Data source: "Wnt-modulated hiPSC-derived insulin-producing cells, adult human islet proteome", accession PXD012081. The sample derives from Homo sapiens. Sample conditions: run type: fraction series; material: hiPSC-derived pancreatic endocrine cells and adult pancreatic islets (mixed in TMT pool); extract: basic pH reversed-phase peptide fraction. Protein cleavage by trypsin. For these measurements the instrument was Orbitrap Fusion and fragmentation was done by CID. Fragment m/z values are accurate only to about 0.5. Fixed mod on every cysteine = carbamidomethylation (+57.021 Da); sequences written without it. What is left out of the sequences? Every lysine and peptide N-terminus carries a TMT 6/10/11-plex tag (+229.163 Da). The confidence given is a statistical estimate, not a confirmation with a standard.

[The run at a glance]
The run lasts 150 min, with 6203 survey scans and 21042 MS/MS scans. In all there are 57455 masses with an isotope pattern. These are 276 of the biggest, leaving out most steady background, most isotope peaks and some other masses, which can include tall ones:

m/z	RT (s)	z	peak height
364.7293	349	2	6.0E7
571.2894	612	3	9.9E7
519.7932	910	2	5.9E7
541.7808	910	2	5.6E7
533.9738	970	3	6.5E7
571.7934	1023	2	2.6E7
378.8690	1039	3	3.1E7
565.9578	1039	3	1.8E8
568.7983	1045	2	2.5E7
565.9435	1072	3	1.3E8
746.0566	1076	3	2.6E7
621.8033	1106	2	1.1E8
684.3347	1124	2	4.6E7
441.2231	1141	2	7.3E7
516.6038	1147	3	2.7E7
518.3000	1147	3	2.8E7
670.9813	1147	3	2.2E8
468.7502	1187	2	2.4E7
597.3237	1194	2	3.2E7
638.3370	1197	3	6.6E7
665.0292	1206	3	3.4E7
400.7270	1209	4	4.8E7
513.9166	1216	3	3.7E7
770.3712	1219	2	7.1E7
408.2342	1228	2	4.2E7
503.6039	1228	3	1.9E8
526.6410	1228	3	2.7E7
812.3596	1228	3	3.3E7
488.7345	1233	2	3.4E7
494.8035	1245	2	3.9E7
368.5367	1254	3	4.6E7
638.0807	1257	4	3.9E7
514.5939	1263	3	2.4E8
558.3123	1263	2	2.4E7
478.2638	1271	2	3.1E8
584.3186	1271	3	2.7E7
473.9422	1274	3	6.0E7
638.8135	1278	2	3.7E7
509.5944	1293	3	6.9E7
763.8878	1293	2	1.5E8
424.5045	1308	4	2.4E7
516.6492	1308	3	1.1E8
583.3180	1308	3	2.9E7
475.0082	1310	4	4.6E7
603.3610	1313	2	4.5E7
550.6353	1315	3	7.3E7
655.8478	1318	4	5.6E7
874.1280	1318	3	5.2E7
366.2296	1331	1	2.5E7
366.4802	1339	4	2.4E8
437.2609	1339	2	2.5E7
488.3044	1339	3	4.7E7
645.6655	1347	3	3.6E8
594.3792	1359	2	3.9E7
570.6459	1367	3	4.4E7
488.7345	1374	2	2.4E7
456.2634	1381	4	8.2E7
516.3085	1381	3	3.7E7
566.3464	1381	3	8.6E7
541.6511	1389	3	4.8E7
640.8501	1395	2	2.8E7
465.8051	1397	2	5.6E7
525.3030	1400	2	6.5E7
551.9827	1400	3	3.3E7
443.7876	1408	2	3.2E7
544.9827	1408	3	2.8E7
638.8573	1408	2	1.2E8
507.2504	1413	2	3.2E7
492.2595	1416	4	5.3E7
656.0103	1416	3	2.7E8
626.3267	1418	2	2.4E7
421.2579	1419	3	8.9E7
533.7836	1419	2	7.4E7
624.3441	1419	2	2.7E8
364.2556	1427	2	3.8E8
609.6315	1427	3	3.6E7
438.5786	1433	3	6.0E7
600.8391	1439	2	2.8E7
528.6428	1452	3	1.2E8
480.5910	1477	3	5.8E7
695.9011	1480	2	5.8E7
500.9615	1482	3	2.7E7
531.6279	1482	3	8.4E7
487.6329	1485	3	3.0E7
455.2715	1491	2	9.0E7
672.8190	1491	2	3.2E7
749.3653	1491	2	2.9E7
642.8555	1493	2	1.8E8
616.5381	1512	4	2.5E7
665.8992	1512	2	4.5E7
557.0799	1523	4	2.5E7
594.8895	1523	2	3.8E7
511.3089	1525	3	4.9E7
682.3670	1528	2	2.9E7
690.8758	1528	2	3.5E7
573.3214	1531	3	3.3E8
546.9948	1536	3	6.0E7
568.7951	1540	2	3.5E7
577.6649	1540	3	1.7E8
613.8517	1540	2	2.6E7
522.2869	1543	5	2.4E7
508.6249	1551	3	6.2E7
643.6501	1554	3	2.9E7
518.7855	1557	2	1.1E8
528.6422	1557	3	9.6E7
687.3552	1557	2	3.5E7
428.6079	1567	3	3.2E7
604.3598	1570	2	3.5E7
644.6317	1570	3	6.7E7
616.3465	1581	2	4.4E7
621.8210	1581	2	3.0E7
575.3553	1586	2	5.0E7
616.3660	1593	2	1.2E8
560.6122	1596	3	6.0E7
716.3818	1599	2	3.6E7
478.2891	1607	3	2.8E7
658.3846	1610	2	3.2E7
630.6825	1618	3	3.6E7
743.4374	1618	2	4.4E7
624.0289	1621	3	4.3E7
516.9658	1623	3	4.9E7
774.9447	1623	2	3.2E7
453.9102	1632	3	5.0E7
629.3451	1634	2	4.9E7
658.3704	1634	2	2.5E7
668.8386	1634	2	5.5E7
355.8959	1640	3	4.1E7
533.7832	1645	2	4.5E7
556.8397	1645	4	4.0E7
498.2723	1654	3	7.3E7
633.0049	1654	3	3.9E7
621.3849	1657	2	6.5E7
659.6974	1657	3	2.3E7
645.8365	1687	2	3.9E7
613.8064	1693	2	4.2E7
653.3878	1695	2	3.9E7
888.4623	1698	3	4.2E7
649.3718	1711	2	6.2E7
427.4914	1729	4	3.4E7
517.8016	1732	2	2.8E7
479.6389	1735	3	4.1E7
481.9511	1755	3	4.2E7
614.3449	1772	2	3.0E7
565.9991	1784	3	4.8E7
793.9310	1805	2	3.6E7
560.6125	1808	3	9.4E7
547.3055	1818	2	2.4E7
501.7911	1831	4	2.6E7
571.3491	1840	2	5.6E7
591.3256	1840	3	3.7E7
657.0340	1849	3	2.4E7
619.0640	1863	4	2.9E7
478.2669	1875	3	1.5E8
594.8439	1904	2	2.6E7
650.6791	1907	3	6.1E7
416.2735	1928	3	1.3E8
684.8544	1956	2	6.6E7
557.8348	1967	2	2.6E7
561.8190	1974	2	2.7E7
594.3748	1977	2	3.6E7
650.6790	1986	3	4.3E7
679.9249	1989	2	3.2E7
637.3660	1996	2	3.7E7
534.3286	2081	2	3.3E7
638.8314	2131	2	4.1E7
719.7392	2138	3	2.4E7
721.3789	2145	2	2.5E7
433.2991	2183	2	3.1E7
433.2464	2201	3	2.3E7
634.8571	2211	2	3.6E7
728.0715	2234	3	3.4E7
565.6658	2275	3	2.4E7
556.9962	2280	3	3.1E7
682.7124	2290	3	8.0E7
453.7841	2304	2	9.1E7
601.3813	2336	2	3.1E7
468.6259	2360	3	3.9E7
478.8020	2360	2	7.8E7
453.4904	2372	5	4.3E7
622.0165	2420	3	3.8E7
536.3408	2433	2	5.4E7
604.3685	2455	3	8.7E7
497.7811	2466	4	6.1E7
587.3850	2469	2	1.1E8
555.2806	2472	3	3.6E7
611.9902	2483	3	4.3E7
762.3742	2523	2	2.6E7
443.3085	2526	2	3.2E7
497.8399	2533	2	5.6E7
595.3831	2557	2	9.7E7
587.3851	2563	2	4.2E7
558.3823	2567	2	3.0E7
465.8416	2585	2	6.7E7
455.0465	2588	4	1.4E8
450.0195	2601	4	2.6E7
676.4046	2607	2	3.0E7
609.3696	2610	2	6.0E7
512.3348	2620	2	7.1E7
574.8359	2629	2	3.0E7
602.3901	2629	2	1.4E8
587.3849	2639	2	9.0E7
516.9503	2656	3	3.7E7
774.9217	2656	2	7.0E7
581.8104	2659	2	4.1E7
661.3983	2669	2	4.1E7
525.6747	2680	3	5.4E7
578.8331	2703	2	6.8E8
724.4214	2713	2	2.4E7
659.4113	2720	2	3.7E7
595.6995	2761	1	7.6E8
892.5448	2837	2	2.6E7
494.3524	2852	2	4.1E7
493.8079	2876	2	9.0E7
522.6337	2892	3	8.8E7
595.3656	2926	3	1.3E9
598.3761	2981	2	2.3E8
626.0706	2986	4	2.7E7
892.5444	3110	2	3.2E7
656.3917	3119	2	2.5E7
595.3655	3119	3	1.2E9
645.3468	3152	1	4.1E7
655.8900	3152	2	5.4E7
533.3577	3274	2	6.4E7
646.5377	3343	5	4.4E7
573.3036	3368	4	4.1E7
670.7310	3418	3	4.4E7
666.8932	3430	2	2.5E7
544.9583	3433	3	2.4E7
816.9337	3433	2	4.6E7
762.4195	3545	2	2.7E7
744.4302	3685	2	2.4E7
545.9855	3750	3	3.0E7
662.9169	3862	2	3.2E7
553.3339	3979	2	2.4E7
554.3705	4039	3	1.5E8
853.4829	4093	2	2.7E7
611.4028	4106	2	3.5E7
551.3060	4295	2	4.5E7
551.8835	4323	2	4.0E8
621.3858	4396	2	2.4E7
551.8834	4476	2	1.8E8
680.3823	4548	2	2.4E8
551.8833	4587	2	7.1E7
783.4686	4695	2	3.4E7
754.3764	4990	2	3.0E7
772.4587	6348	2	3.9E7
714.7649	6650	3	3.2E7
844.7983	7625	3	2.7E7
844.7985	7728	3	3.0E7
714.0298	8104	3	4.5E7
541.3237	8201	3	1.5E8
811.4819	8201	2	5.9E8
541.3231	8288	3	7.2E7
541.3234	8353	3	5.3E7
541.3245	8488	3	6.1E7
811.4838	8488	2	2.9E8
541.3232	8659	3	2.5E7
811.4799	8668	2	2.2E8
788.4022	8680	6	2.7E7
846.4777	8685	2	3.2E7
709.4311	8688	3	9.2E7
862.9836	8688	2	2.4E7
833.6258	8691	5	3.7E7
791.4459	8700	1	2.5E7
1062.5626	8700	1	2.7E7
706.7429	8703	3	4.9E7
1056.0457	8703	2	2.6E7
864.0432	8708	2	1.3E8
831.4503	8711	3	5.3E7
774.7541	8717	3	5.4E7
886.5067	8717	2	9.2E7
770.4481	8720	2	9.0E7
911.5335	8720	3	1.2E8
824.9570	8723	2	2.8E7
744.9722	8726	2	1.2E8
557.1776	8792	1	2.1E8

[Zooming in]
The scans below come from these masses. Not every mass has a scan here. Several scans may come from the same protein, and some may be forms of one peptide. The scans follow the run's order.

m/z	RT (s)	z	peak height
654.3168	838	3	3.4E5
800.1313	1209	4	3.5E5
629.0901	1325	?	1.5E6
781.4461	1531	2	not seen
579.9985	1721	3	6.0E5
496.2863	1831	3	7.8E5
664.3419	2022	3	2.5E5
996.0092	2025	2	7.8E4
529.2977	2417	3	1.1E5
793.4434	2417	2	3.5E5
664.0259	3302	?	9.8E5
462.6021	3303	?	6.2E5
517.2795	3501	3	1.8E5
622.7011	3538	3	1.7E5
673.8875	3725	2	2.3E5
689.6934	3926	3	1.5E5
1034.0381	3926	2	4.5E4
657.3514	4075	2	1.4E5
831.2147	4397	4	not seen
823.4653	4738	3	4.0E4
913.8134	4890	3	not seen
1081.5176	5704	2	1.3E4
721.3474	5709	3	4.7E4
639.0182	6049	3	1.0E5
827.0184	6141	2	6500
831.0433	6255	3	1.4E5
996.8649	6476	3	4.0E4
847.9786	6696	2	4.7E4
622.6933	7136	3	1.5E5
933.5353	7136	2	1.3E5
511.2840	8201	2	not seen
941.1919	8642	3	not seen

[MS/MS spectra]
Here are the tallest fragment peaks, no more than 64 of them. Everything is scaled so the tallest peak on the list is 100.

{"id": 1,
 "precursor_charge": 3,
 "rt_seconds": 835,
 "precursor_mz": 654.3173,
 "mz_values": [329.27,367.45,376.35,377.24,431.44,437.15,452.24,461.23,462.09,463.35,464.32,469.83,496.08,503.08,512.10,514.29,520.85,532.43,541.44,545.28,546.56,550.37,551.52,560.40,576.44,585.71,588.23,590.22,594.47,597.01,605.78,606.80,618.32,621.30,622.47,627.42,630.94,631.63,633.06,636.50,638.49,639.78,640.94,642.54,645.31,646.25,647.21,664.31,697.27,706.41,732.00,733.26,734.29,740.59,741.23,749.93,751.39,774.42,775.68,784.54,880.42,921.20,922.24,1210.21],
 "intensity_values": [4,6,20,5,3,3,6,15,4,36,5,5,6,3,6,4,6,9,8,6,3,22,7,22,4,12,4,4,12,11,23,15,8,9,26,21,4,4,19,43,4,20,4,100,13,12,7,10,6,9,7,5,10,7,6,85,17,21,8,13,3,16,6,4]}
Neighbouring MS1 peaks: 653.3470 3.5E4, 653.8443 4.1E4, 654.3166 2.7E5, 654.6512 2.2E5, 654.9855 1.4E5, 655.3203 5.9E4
Putative peptide: VSETQM(+15.99)CESNSSK, probability 0.99
Protein: G patch domain-containing protein 8 (GPATCH8, Q9UKJ3)
Fragment assignments:
329.27,b1
376.35,y1
377.24,y1 isotope
452.24,b6-H2O²⁺
461.23,b6²⁺
463.35,y2
464.32,y2 isotope
520.85,y7²⁺
532.43,b7-H2O²⁺ or y3-H2O
541.44,b7²⁺
545.28,b3
550.37,y3
551.52,y3 isotope
594.47,y8²⁺
597.01,b8-H2O²⁺
605.78,b8²⁺
664.31,y4
706.41,b10²⁺
734.29,y5-NH3
749.93,b11²⁺
751.39,y5
774.42,b5
784.54,b12-H2O²⁺
880.42,y6

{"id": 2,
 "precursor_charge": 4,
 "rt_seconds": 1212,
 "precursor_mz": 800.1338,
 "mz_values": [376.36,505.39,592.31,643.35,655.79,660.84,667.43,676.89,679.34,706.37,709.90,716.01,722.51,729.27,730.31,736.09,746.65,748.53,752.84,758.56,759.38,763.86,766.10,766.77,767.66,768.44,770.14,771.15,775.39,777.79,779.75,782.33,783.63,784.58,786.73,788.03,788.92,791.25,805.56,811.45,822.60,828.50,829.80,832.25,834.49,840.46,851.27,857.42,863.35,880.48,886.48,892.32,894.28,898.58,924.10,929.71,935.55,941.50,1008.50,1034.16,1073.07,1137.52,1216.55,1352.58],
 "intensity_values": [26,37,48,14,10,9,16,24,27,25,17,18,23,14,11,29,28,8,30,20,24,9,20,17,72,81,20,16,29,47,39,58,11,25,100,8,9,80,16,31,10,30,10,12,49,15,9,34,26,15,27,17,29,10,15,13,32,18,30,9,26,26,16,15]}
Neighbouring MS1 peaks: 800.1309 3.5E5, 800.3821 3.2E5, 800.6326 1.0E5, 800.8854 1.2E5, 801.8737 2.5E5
Putative peptide: ISGSGSNSDM(+15.99)M(+15.99)ENSKEEGTSSSEK, probability 0.99
Protein: Transcriptional regulator ATRX (ATRX, P46100)
Fragment assignments:
376.36,y1
505.39,y2
592.31,y3
679.34,y4
729.27,b12²⁺
786.73,b13²⁺
829.80,b14²⁺
832.25,b7
935.55,y13²⁺
1008.50,b15²⁺
1073.07,b16²⁺
1137.52,b17²⁺
1216.55,b19²⁺

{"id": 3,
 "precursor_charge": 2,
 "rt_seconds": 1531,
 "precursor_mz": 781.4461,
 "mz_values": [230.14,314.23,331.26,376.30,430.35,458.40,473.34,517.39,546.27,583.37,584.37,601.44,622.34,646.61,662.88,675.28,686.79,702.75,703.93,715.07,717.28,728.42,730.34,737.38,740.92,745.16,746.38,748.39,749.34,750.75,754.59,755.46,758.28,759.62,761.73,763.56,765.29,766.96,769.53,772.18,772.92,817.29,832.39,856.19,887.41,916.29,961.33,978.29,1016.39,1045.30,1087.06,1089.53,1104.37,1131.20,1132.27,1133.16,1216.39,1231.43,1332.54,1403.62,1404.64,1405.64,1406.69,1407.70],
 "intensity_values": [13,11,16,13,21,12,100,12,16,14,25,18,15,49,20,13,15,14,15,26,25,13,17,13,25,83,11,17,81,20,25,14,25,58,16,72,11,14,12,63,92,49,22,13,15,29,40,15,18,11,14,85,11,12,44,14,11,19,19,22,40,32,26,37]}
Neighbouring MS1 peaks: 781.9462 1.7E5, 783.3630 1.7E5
Putative peptide: TVSEVSEQPK, probability 0.99
Protein: G patch domain-containing protein 8 (GPATCH8, Q9UKJ3)
Fragment assignments:
331.26,b1
376.30,y1
430.35,b2
473.34,y2
517.39,b3
583.37,y3-H2O
601.44,y3
730.34,y4
745.16,b5
772.18,p-H2O²⁺
817.29,y5
832.39,b6
916.29,y6
961.33,b7
1045.30,y7
1089.53,b8
1132.27,y8
1133.16,y8 isotope
1231.43,y9

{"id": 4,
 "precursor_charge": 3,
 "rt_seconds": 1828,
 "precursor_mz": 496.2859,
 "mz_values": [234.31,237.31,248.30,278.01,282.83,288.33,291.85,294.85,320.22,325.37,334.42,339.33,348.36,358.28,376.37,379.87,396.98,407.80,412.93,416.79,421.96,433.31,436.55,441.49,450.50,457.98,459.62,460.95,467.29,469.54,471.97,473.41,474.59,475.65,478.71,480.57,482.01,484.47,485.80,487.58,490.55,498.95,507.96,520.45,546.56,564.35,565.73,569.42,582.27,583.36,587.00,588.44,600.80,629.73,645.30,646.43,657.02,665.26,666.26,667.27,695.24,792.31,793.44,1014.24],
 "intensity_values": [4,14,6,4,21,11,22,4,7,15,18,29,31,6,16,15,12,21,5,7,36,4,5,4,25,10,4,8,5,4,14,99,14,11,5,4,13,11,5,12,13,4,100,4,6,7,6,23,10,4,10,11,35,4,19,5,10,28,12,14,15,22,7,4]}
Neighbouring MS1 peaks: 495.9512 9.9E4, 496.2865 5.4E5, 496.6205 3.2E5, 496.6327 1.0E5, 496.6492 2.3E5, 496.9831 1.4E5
Putative peptide: QHSIFGDPK, probability 0.99
Protein: Melanoma-associated antigen H1 (MAGEH1, Q9H213)
Fragment assignments:
237.31,y2²⁺
248.30,b2²⁺
291.85,b3²⁺
294.85,y3²⁺
339.33,b4-H2O²⁺
348.36,b4²⁺
376.37,y1
396.98,y5²⁺
421.96,b5²⁺
450.50,b6²⁺
467.29,a2
473.41,y2
474.59,y2 isotope
490.55,p-H2O³⁺
507.96,b7²⁺
582.27,b3
583.36,b3 isotope
588.44,y3
645.30,y4
646.43,y4 isotope
695.24,b4
792.31,y5
793.44,y5 isotope

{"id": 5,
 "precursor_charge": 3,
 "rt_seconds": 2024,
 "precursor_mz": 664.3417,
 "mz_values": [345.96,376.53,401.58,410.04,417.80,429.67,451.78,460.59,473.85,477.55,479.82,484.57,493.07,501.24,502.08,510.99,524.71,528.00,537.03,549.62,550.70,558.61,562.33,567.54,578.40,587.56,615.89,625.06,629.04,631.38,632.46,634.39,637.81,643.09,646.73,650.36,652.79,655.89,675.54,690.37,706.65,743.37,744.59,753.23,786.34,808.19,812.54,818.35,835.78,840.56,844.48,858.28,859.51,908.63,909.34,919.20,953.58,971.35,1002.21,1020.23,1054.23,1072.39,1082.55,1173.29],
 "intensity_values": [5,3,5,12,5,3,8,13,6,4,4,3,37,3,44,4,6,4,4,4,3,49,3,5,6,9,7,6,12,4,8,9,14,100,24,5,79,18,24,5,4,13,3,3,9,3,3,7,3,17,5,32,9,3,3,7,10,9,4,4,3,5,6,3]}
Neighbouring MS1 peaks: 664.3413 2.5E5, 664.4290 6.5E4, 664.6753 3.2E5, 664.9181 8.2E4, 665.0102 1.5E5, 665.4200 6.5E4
Putative peptide: AM(+15.99)NQQTTLDTPQLER, probability 0.99
Protein: E3 ubiquitin-protein ligase UBR5 (UBR5, O95071)
Fragment assignments:
429.67,y7²⁺
502.08,b7-H2O²⁺
558.61,b8-H2O²⁺
562.33,b3
587.56,y10²⁺
675.54,b10²⁺
690.37,b4
743.37,y6
818.35,b5
844.48,b13²⁺
858.28,y7
971.35,y8
1072.39,y9

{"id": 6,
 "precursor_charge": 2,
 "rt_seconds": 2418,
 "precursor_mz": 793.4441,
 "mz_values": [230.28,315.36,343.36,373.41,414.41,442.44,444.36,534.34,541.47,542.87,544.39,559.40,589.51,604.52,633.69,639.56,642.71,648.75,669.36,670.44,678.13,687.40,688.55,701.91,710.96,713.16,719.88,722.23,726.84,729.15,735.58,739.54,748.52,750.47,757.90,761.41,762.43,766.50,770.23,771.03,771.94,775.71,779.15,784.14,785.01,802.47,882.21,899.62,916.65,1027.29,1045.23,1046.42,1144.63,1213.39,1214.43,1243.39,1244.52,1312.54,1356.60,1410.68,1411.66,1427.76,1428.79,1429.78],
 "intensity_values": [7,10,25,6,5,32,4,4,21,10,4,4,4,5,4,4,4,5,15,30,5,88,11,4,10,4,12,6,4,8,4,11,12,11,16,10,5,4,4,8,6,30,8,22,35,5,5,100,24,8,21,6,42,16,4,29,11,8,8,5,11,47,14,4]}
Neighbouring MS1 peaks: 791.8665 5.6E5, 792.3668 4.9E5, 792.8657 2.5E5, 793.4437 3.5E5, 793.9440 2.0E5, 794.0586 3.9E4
Putative peptide: LVVENDQGEVVR, probability 0.99
Protein: Exportin-1 (XPO1, O14980)
Fragment assignments:
315.36,a1
343.36,b1
373.41,y3
414.41,a2
442.44,b2
541.47,b3
559.40,y5
669.36,y6-H2O
670.44,b4
687.40,y6
688.55,y6 isotope
766.50,b5-H2O
802.47,y7
899.62,b6
916.65,y8
1045.23,y9
1046.42,y9 isotope
1144.63,y10
1243.39,y11
1244.52,y11 isotope
1312.54,b10
1411.66,b11

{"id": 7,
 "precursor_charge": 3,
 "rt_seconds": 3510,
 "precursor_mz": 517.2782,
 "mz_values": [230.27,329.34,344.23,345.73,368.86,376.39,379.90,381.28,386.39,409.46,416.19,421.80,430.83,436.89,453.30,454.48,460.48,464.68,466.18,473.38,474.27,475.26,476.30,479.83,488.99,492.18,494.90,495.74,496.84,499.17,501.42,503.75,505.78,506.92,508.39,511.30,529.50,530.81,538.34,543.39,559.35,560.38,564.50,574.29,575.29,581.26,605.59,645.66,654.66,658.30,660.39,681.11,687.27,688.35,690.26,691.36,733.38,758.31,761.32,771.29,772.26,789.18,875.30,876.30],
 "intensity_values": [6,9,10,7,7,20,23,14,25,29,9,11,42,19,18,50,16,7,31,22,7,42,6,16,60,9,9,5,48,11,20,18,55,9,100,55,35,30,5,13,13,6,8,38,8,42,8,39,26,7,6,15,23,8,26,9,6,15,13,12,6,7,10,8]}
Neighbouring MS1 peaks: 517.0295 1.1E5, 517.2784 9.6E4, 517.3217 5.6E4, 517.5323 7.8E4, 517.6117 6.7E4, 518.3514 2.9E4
Putative peptide: AQ(+0.98)IFANTVDNAR, probability 0.95
Protein: Keratin, type I cytoskeletal 18 (KRT18, P05783) (or a close relative)
Fragment assignments:
430.83,y8²⁺
475.26,y4
476.30,y4 isotope
488.99,b7²⁺
511.30,p-H2O³⁺
529.50,b8-H2O²⁺
538.34,b8²⁺
543.39,b3
574.29,y5
575.29,y5 isotope
658.30,y6-NH3
690.26,b4
691.36,b4 isotope
761.32,b5
875.30,b6

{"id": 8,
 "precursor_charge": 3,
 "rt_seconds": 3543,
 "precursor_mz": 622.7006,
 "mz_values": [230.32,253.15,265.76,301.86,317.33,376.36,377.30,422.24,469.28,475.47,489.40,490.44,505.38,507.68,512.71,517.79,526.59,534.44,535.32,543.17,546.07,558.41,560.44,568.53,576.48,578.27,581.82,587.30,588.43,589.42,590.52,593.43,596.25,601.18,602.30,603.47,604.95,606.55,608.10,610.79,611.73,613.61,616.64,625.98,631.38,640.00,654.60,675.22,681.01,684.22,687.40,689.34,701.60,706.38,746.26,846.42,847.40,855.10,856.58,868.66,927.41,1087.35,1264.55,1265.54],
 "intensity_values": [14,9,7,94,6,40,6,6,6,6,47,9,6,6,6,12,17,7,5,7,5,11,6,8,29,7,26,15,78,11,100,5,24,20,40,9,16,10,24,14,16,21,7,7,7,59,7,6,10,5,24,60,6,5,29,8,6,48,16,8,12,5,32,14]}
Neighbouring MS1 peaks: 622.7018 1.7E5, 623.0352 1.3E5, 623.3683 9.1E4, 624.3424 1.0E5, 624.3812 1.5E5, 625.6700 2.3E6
Putative peptide: RTN(+0.98)STFNQVVLK, probability 0.65; else RTNSTFN(+0.98)QVVLK, probability 0.25
The site of the modification is ambiguous.
Protein: Large ribosomal subunit protein eL18 (RPL18, Q07020)
Fragment assignments, assuming the first:
301.86,b3²⁺
376.36,y1
377.30,y1 isotope
489.40,y2
490.44,y2 isotope
526.59,b7²⁺
588.43,y3
590.52,b8²⁺
602.30,b3
603.47,b3 isotope
640.00,b9²⁺
687.40,y4
689.34,b4 or b10²⁺
746.26,b11²⁺
1264.55,y9
1265.54,y9 isotope

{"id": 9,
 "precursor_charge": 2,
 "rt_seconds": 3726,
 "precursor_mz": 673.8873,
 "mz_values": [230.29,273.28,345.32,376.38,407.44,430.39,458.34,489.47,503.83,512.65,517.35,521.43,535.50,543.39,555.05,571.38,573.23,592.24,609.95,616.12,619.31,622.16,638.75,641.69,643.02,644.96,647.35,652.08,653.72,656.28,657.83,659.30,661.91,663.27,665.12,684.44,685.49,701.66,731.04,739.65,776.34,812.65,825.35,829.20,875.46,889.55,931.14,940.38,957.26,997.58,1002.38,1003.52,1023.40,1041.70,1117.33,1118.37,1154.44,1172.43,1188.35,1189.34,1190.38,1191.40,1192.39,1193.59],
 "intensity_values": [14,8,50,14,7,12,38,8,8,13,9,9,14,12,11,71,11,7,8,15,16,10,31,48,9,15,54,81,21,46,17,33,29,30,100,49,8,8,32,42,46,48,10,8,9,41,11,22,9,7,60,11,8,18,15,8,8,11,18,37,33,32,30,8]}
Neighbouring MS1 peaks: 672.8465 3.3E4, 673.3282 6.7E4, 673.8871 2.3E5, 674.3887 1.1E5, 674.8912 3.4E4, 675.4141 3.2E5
Putative peptide: DLLIQQTMR, probability 0.99
Protein: E3 ubiquitin-protein ligase UBR5 (UBR5, O95071)
Fragment assignments:
345.32,b1
407.44,y3
430.39,a2
458.34,b2
517.35,y4-H2O
535.50,y4
543.39,a3
571.38,b3
663.27,y5
665.12,p-H2O²⁺
684.44,b4
685.49,b4 isotope
776.34,y6
812.65,b5
889.55,y7
940.38,b6
1002.38,y8
1003.52,y8 isotope
1041.70,b7
1172.43,b8

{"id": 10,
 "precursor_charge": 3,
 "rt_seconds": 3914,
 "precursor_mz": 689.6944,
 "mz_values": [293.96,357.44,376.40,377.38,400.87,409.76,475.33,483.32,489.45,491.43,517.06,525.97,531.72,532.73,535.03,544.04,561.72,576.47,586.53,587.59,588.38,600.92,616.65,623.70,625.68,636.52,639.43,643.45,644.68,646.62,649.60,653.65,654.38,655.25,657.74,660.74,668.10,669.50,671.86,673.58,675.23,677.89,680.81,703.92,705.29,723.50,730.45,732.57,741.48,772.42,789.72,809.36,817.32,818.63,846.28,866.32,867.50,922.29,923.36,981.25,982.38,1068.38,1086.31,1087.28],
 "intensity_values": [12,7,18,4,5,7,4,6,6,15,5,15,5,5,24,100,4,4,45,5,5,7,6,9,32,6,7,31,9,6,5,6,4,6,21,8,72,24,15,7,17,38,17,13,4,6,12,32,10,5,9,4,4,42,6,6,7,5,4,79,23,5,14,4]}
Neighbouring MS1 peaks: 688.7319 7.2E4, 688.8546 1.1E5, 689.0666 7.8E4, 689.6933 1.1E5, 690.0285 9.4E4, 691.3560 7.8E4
Putative peptide: DSEGSLYPDGSSGPLK, probability 0.99
Protein: Hephaestin (HEPH, Q9BQS7)
Fragment assignments:
293.96,y3²⁺
376.40,y1
377.38,y1 isotope
489.45,y2
491.43,b7²⁺
535.03,y9-H2O²⁺
544.04,y9²⁺
586.53,y3
587.59,y3 isotope
625.68,y10²⁺ or b10²⁺
643.45,y4
669.50,b11²⁺
703.92,b12-H2O²⁺
705.29,b5
730.45,y5
732.57,b13-H2O²⁺
741.48,b13²⁺
789.72,b14²⁺
818.63,y14²⁺
981.25,b7
982.38,b7 isotope

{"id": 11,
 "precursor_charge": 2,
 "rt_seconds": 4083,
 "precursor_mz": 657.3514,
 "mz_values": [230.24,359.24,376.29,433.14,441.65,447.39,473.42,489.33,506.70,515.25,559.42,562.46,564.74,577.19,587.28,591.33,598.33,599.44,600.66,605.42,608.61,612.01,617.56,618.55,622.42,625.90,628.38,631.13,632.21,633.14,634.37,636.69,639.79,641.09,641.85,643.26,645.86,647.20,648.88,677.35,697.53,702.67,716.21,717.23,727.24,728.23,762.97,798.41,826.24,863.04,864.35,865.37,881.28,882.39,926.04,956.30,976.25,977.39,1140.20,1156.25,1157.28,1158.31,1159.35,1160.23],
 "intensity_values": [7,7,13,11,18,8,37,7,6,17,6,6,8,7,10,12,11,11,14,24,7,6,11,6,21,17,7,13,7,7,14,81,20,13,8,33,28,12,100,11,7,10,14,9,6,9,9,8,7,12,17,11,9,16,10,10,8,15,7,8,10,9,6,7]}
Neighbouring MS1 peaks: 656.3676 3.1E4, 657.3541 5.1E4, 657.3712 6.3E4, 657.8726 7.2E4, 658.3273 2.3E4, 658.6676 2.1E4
Putative peptide: EVEEFLYR, probability 0.90
Protein: Mesoderm induction early response protein 2 (MIER2, Q8N344)
Fragment assignments:
359.24,b1
433.14,y3-H2O
559.42,a3
587.28,b3
598.33,y4
716.21,b4
727.24,y5

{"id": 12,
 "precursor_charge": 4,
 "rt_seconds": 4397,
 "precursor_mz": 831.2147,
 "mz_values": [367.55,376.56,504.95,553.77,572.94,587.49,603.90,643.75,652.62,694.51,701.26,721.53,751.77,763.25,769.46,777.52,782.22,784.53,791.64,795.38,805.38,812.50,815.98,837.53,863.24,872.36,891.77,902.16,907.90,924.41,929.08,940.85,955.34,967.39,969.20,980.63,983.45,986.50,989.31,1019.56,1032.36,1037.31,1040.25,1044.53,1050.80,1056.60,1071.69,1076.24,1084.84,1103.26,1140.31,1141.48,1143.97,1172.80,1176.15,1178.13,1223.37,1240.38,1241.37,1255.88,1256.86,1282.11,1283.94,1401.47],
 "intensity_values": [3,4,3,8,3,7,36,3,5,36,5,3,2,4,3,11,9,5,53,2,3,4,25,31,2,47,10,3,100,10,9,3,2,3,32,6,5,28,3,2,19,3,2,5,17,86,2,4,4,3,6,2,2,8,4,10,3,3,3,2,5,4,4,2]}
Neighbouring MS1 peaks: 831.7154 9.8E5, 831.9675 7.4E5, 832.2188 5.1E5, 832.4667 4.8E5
Putative peptide: unassigned

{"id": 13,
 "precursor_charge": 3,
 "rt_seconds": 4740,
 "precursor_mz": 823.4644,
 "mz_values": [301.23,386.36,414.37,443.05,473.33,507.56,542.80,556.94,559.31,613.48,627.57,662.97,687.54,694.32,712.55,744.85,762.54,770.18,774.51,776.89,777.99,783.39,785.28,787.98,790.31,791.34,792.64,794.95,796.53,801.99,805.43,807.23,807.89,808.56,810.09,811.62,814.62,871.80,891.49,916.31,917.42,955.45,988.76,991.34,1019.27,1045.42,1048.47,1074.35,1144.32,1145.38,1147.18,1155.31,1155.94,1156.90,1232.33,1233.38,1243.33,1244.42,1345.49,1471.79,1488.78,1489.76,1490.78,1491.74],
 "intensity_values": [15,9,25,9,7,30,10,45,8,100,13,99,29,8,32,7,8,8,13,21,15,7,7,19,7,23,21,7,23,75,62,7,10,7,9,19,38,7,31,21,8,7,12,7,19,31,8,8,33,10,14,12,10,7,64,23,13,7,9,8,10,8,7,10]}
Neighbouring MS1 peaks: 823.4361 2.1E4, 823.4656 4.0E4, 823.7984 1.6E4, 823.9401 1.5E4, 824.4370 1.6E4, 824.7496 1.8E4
Relative to scan 6, this peptide measures about 882.50 Da heavier. The peaks in common include scan 6's y5, y6, y7, y8, y9, y10 and y11.
Putative peptide: AKPEEVLVVENDQGEVVR, probability 0.99
Protein: Exportin-1 (XPO1, O14980)
Fragment assignments:
301.23,b1
443.05,b4²⁺
507.56,b5²⁺
556.94,b6²⁺
559.31,y5
613.48,b7²⁺
662.97,b8²⁺
687.54,y6
712.55,b9²⁺
776.89,b10²⁺
785.28,y7-NH3
792.64,y14²⁺
801.99,y7
891.49,b12²⁺
916.31,y8
917.42,y8 isotope
955.45,b13²⁺
1045.42,y9
1048.47,b15²⁺
1144.32,y10
1145.38,y10 isotope
1243.33,y11
1244.42,y11 isotope

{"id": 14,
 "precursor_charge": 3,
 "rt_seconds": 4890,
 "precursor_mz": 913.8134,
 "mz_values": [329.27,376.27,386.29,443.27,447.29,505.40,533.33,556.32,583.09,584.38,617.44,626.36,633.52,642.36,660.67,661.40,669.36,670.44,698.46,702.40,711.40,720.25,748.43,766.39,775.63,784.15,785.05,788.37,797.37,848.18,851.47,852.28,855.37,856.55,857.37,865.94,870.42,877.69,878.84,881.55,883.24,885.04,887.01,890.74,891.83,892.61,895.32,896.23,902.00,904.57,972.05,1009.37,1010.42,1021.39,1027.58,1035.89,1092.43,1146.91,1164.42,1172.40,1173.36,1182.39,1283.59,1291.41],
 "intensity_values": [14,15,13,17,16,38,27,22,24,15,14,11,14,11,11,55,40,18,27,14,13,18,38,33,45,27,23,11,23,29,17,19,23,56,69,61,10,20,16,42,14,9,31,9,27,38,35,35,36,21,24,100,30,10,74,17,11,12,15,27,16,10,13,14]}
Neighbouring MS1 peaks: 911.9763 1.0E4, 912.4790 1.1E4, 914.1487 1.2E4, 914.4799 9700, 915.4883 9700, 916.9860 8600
Putative peptide: NVIIWGN(+0.98)HSSTQYPDVNHAK, probability 0.95
Protein: Malate dehydrogenase, cytoplasmic (MDH1, P40925)
Fragment assignments:
376.27,y1
443.27,b2
447.29,y2
505.40,y7²⁺
556.32,b3
583.09,b8²⁺
584.38,y3
626.36,b9²⁺
669.36,b4
670.44,b4 isotope
698.46,y4
711.40,b11-H2O²⁺
720.25,b11²⁺
766.39,y18³⁺
788.37,y12²⁺
797.37,y5
855.37,b5
865.94,b13²⁺
972.05,b15²⁺
1009.37,y7
1010.42,y7 isotope
1021.39,b16²⁺
1027.58,b7
1035.89,y16²⁺
1092.43,y17²⁺
1146.91,b18²⁺
1164.42,b8
1172.40,y8
1173.36,y8 isotope
1182.39,b19²⁺
1283.59,y9-NH3

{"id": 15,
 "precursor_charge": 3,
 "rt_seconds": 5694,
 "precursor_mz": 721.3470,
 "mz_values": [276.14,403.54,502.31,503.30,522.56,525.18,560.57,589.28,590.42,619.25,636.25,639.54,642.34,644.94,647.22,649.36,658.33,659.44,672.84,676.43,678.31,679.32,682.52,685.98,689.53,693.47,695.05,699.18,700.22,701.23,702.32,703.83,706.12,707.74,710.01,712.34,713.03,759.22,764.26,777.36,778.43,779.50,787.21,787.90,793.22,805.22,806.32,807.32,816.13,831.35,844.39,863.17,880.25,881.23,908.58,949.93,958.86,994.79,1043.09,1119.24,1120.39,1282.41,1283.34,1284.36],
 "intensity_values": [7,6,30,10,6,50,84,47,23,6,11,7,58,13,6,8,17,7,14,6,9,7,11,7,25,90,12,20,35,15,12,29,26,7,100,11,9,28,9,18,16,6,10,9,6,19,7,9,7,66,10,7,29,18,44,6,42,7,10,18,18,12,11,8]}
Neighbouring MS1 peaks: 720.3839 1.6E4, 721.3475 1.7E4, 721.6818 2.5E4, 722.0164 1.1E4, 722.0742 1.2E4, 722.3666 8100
Putative peptide: AEDLFQDAYYQSPETR, probability 0.90
Protein: Probable bifunctional dTTP/UTP pyrophosphatase/methyltransferase protein (ASMTL, O95671)
Fragment assignments:
276.14,y2
502.31,y4
503.30,y4 isotope
522.56,y8²⁺
560.57,b8²⁺
589.28,y5
590.42,y5 isotope
658.33,b4
659.44,b4 isotope
699.18,y6-H2O
700.22,y6-NH3
701.23,y6-NH3 isotope
777.36,a5
787.21,b11²⁺ or b5-H2O
805.22,b5
806.32,b5 isotope
831.35,b12²⁺
863.17,y7-NH3
880.25,y7
881.23,y7 isotope
1282.41,b9
1283.34,b9 isotope

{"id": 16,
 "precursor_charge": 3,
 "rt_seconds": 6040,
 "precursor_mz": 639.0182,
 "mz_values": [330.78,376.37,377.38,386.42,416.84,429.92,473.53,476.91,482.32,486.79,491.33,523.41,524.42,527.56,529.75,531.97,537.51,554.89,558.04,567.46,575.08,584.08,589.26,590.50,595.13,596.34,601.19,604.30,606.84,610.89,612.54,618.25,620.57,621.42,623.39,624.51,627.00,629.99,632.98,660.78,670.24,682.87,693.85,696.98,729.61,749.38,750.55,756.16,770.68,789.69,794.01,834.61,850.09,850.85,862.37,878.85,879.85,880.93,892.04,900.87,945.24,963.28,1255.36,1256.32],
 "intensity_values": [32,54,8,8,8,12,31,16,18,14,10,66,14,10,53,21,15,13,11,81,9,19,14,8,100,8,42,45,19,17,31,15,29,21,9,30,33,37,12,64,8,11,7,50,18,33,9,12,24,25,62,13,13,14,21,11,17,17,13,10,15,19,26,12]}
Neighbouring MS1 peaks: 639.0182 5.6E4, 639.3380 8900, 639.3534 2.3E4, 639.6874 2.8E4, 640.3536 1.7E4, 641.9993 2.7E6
Putative peptide: YNLELTYEHFK, probability 0.99
Protein: tRNA (guanine(37)-N(1))-methyltransferase (TRMT5, Q32P41)
Fragment assignments:
330.78,y3²⁺
376.37,y1
377.38,y1 isotope
386.42,y4-H2O²⁺
473.53,b6-H2O²⁺
476.91,y5²⁺
482.32,b6²⁺
523.41,y2
524.42,y2 isotope
527.56,y6²⁺
554.89,b7-H2O²⁺
584.08,y7²⁺
620.57,b3
696.98,b9²⁺
749.38,b4
750.55,b4 isotope
770.68,b10²⁺
789.69,y4
862.37,b5

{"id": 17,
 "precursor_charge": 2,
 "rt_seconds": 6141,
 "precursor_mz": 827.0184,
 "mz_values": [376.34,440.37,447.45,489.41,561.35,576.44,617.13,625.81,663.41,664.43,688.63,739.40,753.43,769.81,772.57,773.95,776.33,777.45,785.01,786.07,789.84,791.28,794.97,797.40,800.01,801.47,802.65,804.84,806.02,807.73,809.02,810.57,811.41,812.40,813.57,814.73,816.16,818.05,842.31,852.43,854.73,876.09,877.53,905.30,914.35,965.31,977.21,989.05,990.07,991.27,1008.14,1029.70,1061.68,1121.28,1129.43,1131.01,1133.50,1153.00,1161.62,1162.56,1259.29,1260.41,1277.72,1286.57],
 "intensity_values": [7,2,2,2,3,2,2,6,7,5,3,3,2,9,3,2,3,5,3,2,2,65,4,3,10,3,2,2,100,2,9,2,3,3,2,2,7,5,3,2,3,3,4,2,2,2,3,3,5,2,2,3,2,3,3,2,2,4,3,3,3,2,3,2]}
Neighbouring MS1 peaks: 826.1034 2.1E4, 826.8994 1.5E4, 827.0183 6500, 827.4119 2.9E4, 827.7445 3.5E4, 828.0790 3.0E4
Putative peptide: HCIVLLQIAK, probability 0.90
Protein: Oxysterol-binding protein-related protein 9 (OSBPL9, Q96SU4)
Fragment assignments:
376.34,y1
688.63,y4
739.40,b4
801.47,y5
852.43,b5
1277.72,b9

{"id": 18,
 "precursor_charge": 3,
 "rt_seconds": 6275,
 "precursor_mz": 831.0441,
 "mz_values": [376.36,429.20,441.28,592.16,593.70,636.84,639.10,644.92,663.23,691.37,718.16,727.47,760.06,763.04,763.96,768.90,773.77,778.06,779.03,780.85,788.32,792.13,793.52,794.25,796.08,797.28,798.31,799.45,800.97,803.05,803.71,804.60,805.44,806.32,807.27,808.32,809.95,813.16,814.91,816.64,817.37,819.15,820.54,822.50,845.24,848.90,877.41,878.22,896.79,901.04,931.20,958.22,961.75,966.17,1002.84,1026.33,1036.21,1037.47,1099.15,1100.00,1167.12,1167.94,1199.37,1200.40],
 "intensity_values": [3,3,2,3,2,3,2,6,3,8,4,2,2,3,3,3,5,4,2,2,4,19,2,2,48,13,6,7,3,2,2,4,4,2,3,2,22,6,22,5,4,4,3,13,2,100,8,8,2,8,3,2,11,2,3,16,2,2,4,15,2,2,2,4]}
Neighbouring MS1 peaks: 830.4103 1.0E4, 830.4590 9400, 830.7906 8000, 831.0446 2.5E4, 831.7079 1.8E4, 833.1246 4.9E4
Putative peptide: QM(+15.99)SVPGIFNPHEIPEEM(+15.99)CD, probability 0.99
Protein: Exportin-1 (XPO1, O14980)
Fragment assignments:
592.16,b3
636.84,y10²⁺
691.37,b4
727.47,b11²⁺
788.32,b5
792.13,b12²⁺
796.08,y6
814.91,y13-H2O²⁺
848.90,b13²⁺
901.04,y15²⁺
961.75,b15²⁺
1026.33,b16²⁺
1100.00,b17²⁺

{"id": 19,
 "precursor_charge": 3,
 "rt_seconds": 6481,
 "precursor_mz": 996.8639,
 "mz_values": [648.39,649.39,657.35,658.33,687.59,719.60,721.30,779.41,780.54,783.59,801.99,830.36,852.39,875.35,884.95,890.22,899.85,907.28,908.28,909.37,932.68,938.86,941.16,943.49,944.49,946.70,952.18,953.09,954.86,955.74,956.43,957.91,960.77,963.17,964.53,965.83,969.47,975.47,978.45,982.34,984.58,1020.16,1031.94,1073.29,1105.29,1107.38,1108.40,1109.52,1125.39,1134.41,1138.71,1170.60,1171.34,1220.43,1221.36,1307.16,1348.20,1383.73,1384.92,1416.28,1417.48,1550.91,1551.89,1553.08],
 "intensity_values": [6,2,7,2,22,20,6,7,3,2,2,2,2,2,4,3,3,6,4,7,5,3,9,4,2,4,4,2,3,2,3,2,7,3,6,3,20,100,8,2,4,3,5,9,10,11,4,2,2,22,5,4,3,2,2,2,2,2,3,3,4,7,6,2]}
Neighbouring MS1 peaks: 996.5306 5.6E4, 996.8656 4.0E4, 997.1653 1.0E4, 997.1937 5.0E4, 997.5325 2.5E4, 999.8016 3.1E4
Putative peptide: M(+15.99)QTDKPFDQTTISLQMGTNK as its M+1 isotope, probability 0.85
Protein: Calponin-3 (CNN3, Q15417)
Fragment assignments:
648.39,y4
649.39,y4 isotope
719.60,b8²⁺
721.30,b4
779.41,y5
780.54,y5 isotope
941.16,b12²⁺
975.47,b13-H2O²⁺
984.58,b13²⁺
1105.29,b15²⁺
1107.38,y8
1108.40,y8 isotope
1134.41,y16²⁺
1170.60,b16²⁺
1550.91,y12
1551.89,y12 isotope

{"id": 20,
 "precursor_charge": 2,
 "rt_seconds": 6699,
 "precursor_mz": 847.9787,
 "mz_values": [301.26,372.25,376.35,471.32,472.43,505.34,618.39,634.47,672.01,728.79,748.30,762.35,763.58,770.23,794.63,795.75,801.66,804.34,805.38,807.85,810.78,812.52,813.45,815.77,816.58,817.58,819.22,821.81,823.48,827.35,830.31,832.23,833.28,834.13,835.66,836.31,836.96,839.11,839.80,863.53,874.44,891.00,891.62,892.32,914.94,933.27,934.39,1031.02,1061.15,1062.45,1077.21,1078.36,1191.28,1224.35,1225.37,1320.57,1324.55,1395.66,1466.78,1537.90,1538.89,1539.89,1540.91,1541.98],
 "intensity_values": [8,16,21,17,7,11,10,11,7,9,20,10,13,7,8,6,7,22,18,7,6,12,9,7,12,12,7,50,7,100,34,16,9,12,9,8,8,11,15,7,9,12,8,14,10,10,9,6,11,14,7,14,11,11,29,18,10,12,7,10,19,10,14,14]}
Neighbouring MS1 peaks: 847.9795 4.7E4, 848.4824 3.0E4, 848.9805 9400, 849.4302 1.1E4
Putative peptide: AAVYQEWLEK, probability 0.99
Protein: Microtubule-associated protein 9 (MAP9, Q49MG5)
Fragment assignments:
301.26,b1
372.25,b2
376.35,y1
471.32,b3
472.43,b3 isotope
505.34,y2
618.39,y3
634.47,b4
762.35,b5
804.34,y4
839.11,p-H2O²⁺
839.80,p-NH3²⁺
863.53,a6
874.44,b6-NH3
891.62,b6

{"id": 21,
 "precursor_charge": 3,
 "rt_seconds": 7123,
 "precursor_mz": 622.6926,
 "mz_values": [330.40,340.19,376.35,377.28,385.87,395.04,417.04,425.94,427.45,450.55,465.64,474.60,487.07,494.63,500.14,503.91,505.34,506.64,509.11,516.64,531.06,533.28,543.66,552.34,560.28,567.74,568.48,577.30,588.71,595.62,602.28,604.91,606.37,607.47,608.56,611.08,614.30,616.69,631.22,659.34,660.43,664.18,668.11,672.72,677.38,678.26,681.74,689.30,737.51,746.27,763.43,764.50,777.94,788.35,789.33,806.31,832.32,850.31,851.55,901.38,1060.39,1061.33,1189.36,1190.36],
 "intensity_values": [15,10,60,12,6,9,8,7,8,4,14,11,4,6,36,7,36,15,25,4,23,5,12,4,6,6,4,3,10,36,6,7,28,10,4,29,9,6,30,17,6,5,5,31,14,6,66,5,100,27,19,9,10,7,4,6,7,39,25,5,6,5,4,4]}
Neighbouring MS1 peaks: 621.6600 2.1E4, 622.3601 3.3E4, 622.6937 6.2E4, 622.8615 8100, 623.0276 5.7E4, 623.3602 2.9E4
Putative peptide: VTFSVSPIEATEK, probability 0.99
Protein: Microtubule-associated tumor suppressor 1 (MTUS1, Q9ULD2)
Fragment assignments:
376.35,y1
377.28,y1 isotope
425.94,b6²⁺
474.60,b7²⁺
505.34,y2
509.11,y7²⁺
531.06,b8²⁺
552.34,y8²⁺
577.30,b3
595.62,b9²⁺
606.37,y3
607.47,y3 isotope
631.22,b10²⁺
659.34,y4-H2O
677.38,y4
678.26,y4 isotope
681.74,b11²⁺
746.27,b12²⁺
763.43,b5
764.50,b5 isotope
788.35,y5-H2O
789.33,y5-H2O isotope
806.31,y5

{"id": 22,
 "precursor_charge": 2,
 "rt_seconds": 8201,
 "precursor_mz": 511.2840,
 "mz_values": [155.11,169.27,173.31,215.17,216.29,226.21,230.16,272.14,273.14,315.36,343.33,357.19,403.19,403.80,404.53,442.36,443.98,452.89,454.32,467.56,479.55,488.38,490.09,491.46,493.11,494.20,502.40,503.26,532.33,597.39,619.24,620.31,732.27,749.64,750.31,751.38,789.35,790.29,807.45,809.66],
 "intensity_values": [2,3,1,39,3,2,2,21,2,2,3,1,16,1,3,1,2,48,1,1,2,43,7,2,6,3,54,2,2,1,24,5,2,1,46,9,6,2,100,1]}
Putative peptide: IFEMGPV, probability 0.98
Protein: Cytochrome c oxidase subunit 2 (MT-CO2, P00403)
Fragment assignments:
215.17,y2
272.14,y3
343.33,b1
403.19,y4
502.40,p-H2O²⁺
619.24,b3
620.31,b3 isotope
732.27,b4-H2O
750.31,b4
751.38,b4 isotope
789.35,b5-H2O
790.29,b5-H2O isotope
807.45,b5

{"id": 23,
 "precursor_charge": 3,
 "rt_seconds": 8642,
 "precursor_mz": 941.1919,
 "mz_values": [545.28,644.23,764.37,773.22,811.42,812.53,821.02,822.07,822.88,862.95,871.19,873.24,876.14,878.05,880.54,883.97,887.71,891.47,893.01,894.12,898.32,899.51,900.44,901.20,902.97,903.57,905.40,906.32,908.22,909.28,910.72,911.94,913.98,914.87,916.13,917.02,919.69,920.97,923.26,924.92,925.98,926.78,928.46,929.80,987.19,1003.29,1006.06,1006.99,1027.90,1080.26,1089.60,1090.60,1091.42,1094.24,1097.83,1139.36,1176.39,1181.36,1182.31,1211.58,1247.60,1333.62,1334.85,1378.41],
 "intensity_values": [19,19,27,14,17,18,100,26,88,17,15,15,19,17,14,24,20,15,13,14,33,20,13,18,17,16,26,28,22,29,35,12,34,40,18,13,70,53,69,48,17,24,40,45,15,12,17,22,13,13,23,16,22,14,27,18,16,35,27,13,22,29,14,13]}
Putative peptide: VAAGLGLSPADLPNGKEEVPICR, probability 0.99
Protein: Zinc finger CCCH domain-containing protein 10 (ZC3H10, Q96K80)
Fragment assignments:
545.28,y4
644.23,y5
764.37,y11²⁺
773.22,y6 or b15-H2O²⁺
811.42,b7
821.02,y12²⁺
880.54,b8-H2O
898.32,b8
899.51,b8 isotope
913.98,y14²⁺
1006.06,y16²⁺
1089.60,b18²⁺
1091.42,y18²⁺
1139.36,b19²⁺
1176.39,y20²⁺
1211.58,y21²⁺

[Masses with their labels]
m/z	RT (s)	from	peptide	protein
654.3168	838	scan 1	VSETQM(+15.99)CESNSSK	GPATCH8
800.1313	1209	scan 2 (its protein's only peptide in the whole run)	ISGSGSNSDM(+15.99)M(+15.99)ENSKEEGTSSSEK	ATRX (rests on one peptide)
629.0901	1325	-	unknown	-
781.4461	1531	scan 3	TVSEVSEQPK	GPATCH8
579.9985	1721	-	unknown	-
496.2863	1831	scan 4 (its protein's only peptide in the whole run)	QHSIFGDPK	MAGEH1 (rests on one peptide)
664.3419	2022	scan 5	AM(+15.99)NQQTTLDTPQLER	UBR5
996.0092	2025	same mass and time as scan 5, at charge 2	AM(+15.99)NQQTTLDTPQLER	UBR5
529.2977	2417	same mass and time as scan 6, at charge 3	LVVENDQGEVVR	XPO1
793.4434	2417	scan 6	LVVENDQGEVVR	XPO1
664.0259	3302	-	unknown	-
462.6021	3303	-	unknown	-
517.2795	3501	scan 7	AQ(+0.98)IFANTVDNAR	KRT18 (or a close relative)
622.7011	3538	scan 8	RTN(+0.98)STFNQVVLK (site uncertain)	RPL18
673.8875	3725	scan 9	DLLIQQTMR	UBR5
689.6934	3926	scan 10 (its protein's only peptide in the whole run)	DSEGSLYPDGSSGPLK	HEPH (rests on one peptide)
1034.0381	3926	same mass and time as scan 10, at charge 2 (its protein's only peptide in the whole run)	DSEGSLYPDGSSGPLK	HEPH (rests on one peptide)
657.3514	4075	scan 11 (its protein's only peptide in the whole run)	EVEEFLYR	MIER2 (rests on one peptide)
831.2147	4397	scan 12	unknown	-
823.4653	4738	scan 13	AKPEEVLVVENDQGEVVR	XPO1
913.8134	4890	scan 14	NVIIWGN(+0.98)HSSTQYPDVNHAK	MDH1
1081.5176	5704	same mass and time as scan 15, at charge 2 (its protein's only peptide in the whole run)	AEDLFQDAYYQSPETR	ASMTL (rests on one peptide)
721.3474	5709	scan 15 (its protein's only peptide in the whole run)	AEDLFQDAYYQSPETR	ASMTL (rests on one peptide)
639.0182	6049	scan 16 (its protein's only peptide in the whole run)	YNLELTYEHFK	TRMT5 (rests on one peptide)
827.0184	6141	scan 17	HCIVLLQIAK	OSBPL9
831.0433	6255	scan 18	QM(+15.99)SVPGIFNPHEIPEEM(+15.99)CD	XPO1
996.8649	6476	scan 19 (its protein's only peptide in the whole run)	M(+15.99)QTDKPFDQTTISLQMGTNK as its M+1 isotope	CNN3 (rests on one peptide)
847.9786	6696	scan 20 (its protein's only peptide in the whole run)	AAVYQEWLEK	MAP9 (rests on one peptide)
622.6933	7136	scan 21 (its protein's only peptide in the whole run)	VTFSVSPIEATEK	MTUS1 (rests on one peptide)
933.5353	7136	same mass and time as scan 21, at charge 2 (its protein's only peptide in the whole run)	VTFSVSPIEATEK	MTUS1 (rests on one peptide)
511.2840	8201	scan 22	IFEMGPV	MT-CO2
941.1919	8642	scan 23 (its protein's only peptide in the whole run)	VAAGLGLSPADLPNGKEEVPICR	ZC3H10 (rests on one peptide)

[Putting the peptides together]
- Scans 1 and 3: 2 peptides of G patch domain-containing protein 8 (GPATCH8, Q9UKJ3). These scans cover residues 457-466 and 502-514 of its 1502 residues.
- Scans 5 and 9: 2 peptides of E3 ubiquitin-protein ligase UBR5 (UBR5, O95071). These scans cover residues 1960-1974 and 2249-2257 of its 2799 residues.
- Scans 6, 13 and 18: 3 peptides of Exportin-1 (XPO1, O14980). These scans cover residues 425-442 and 1053-1071 of its 1071 residues.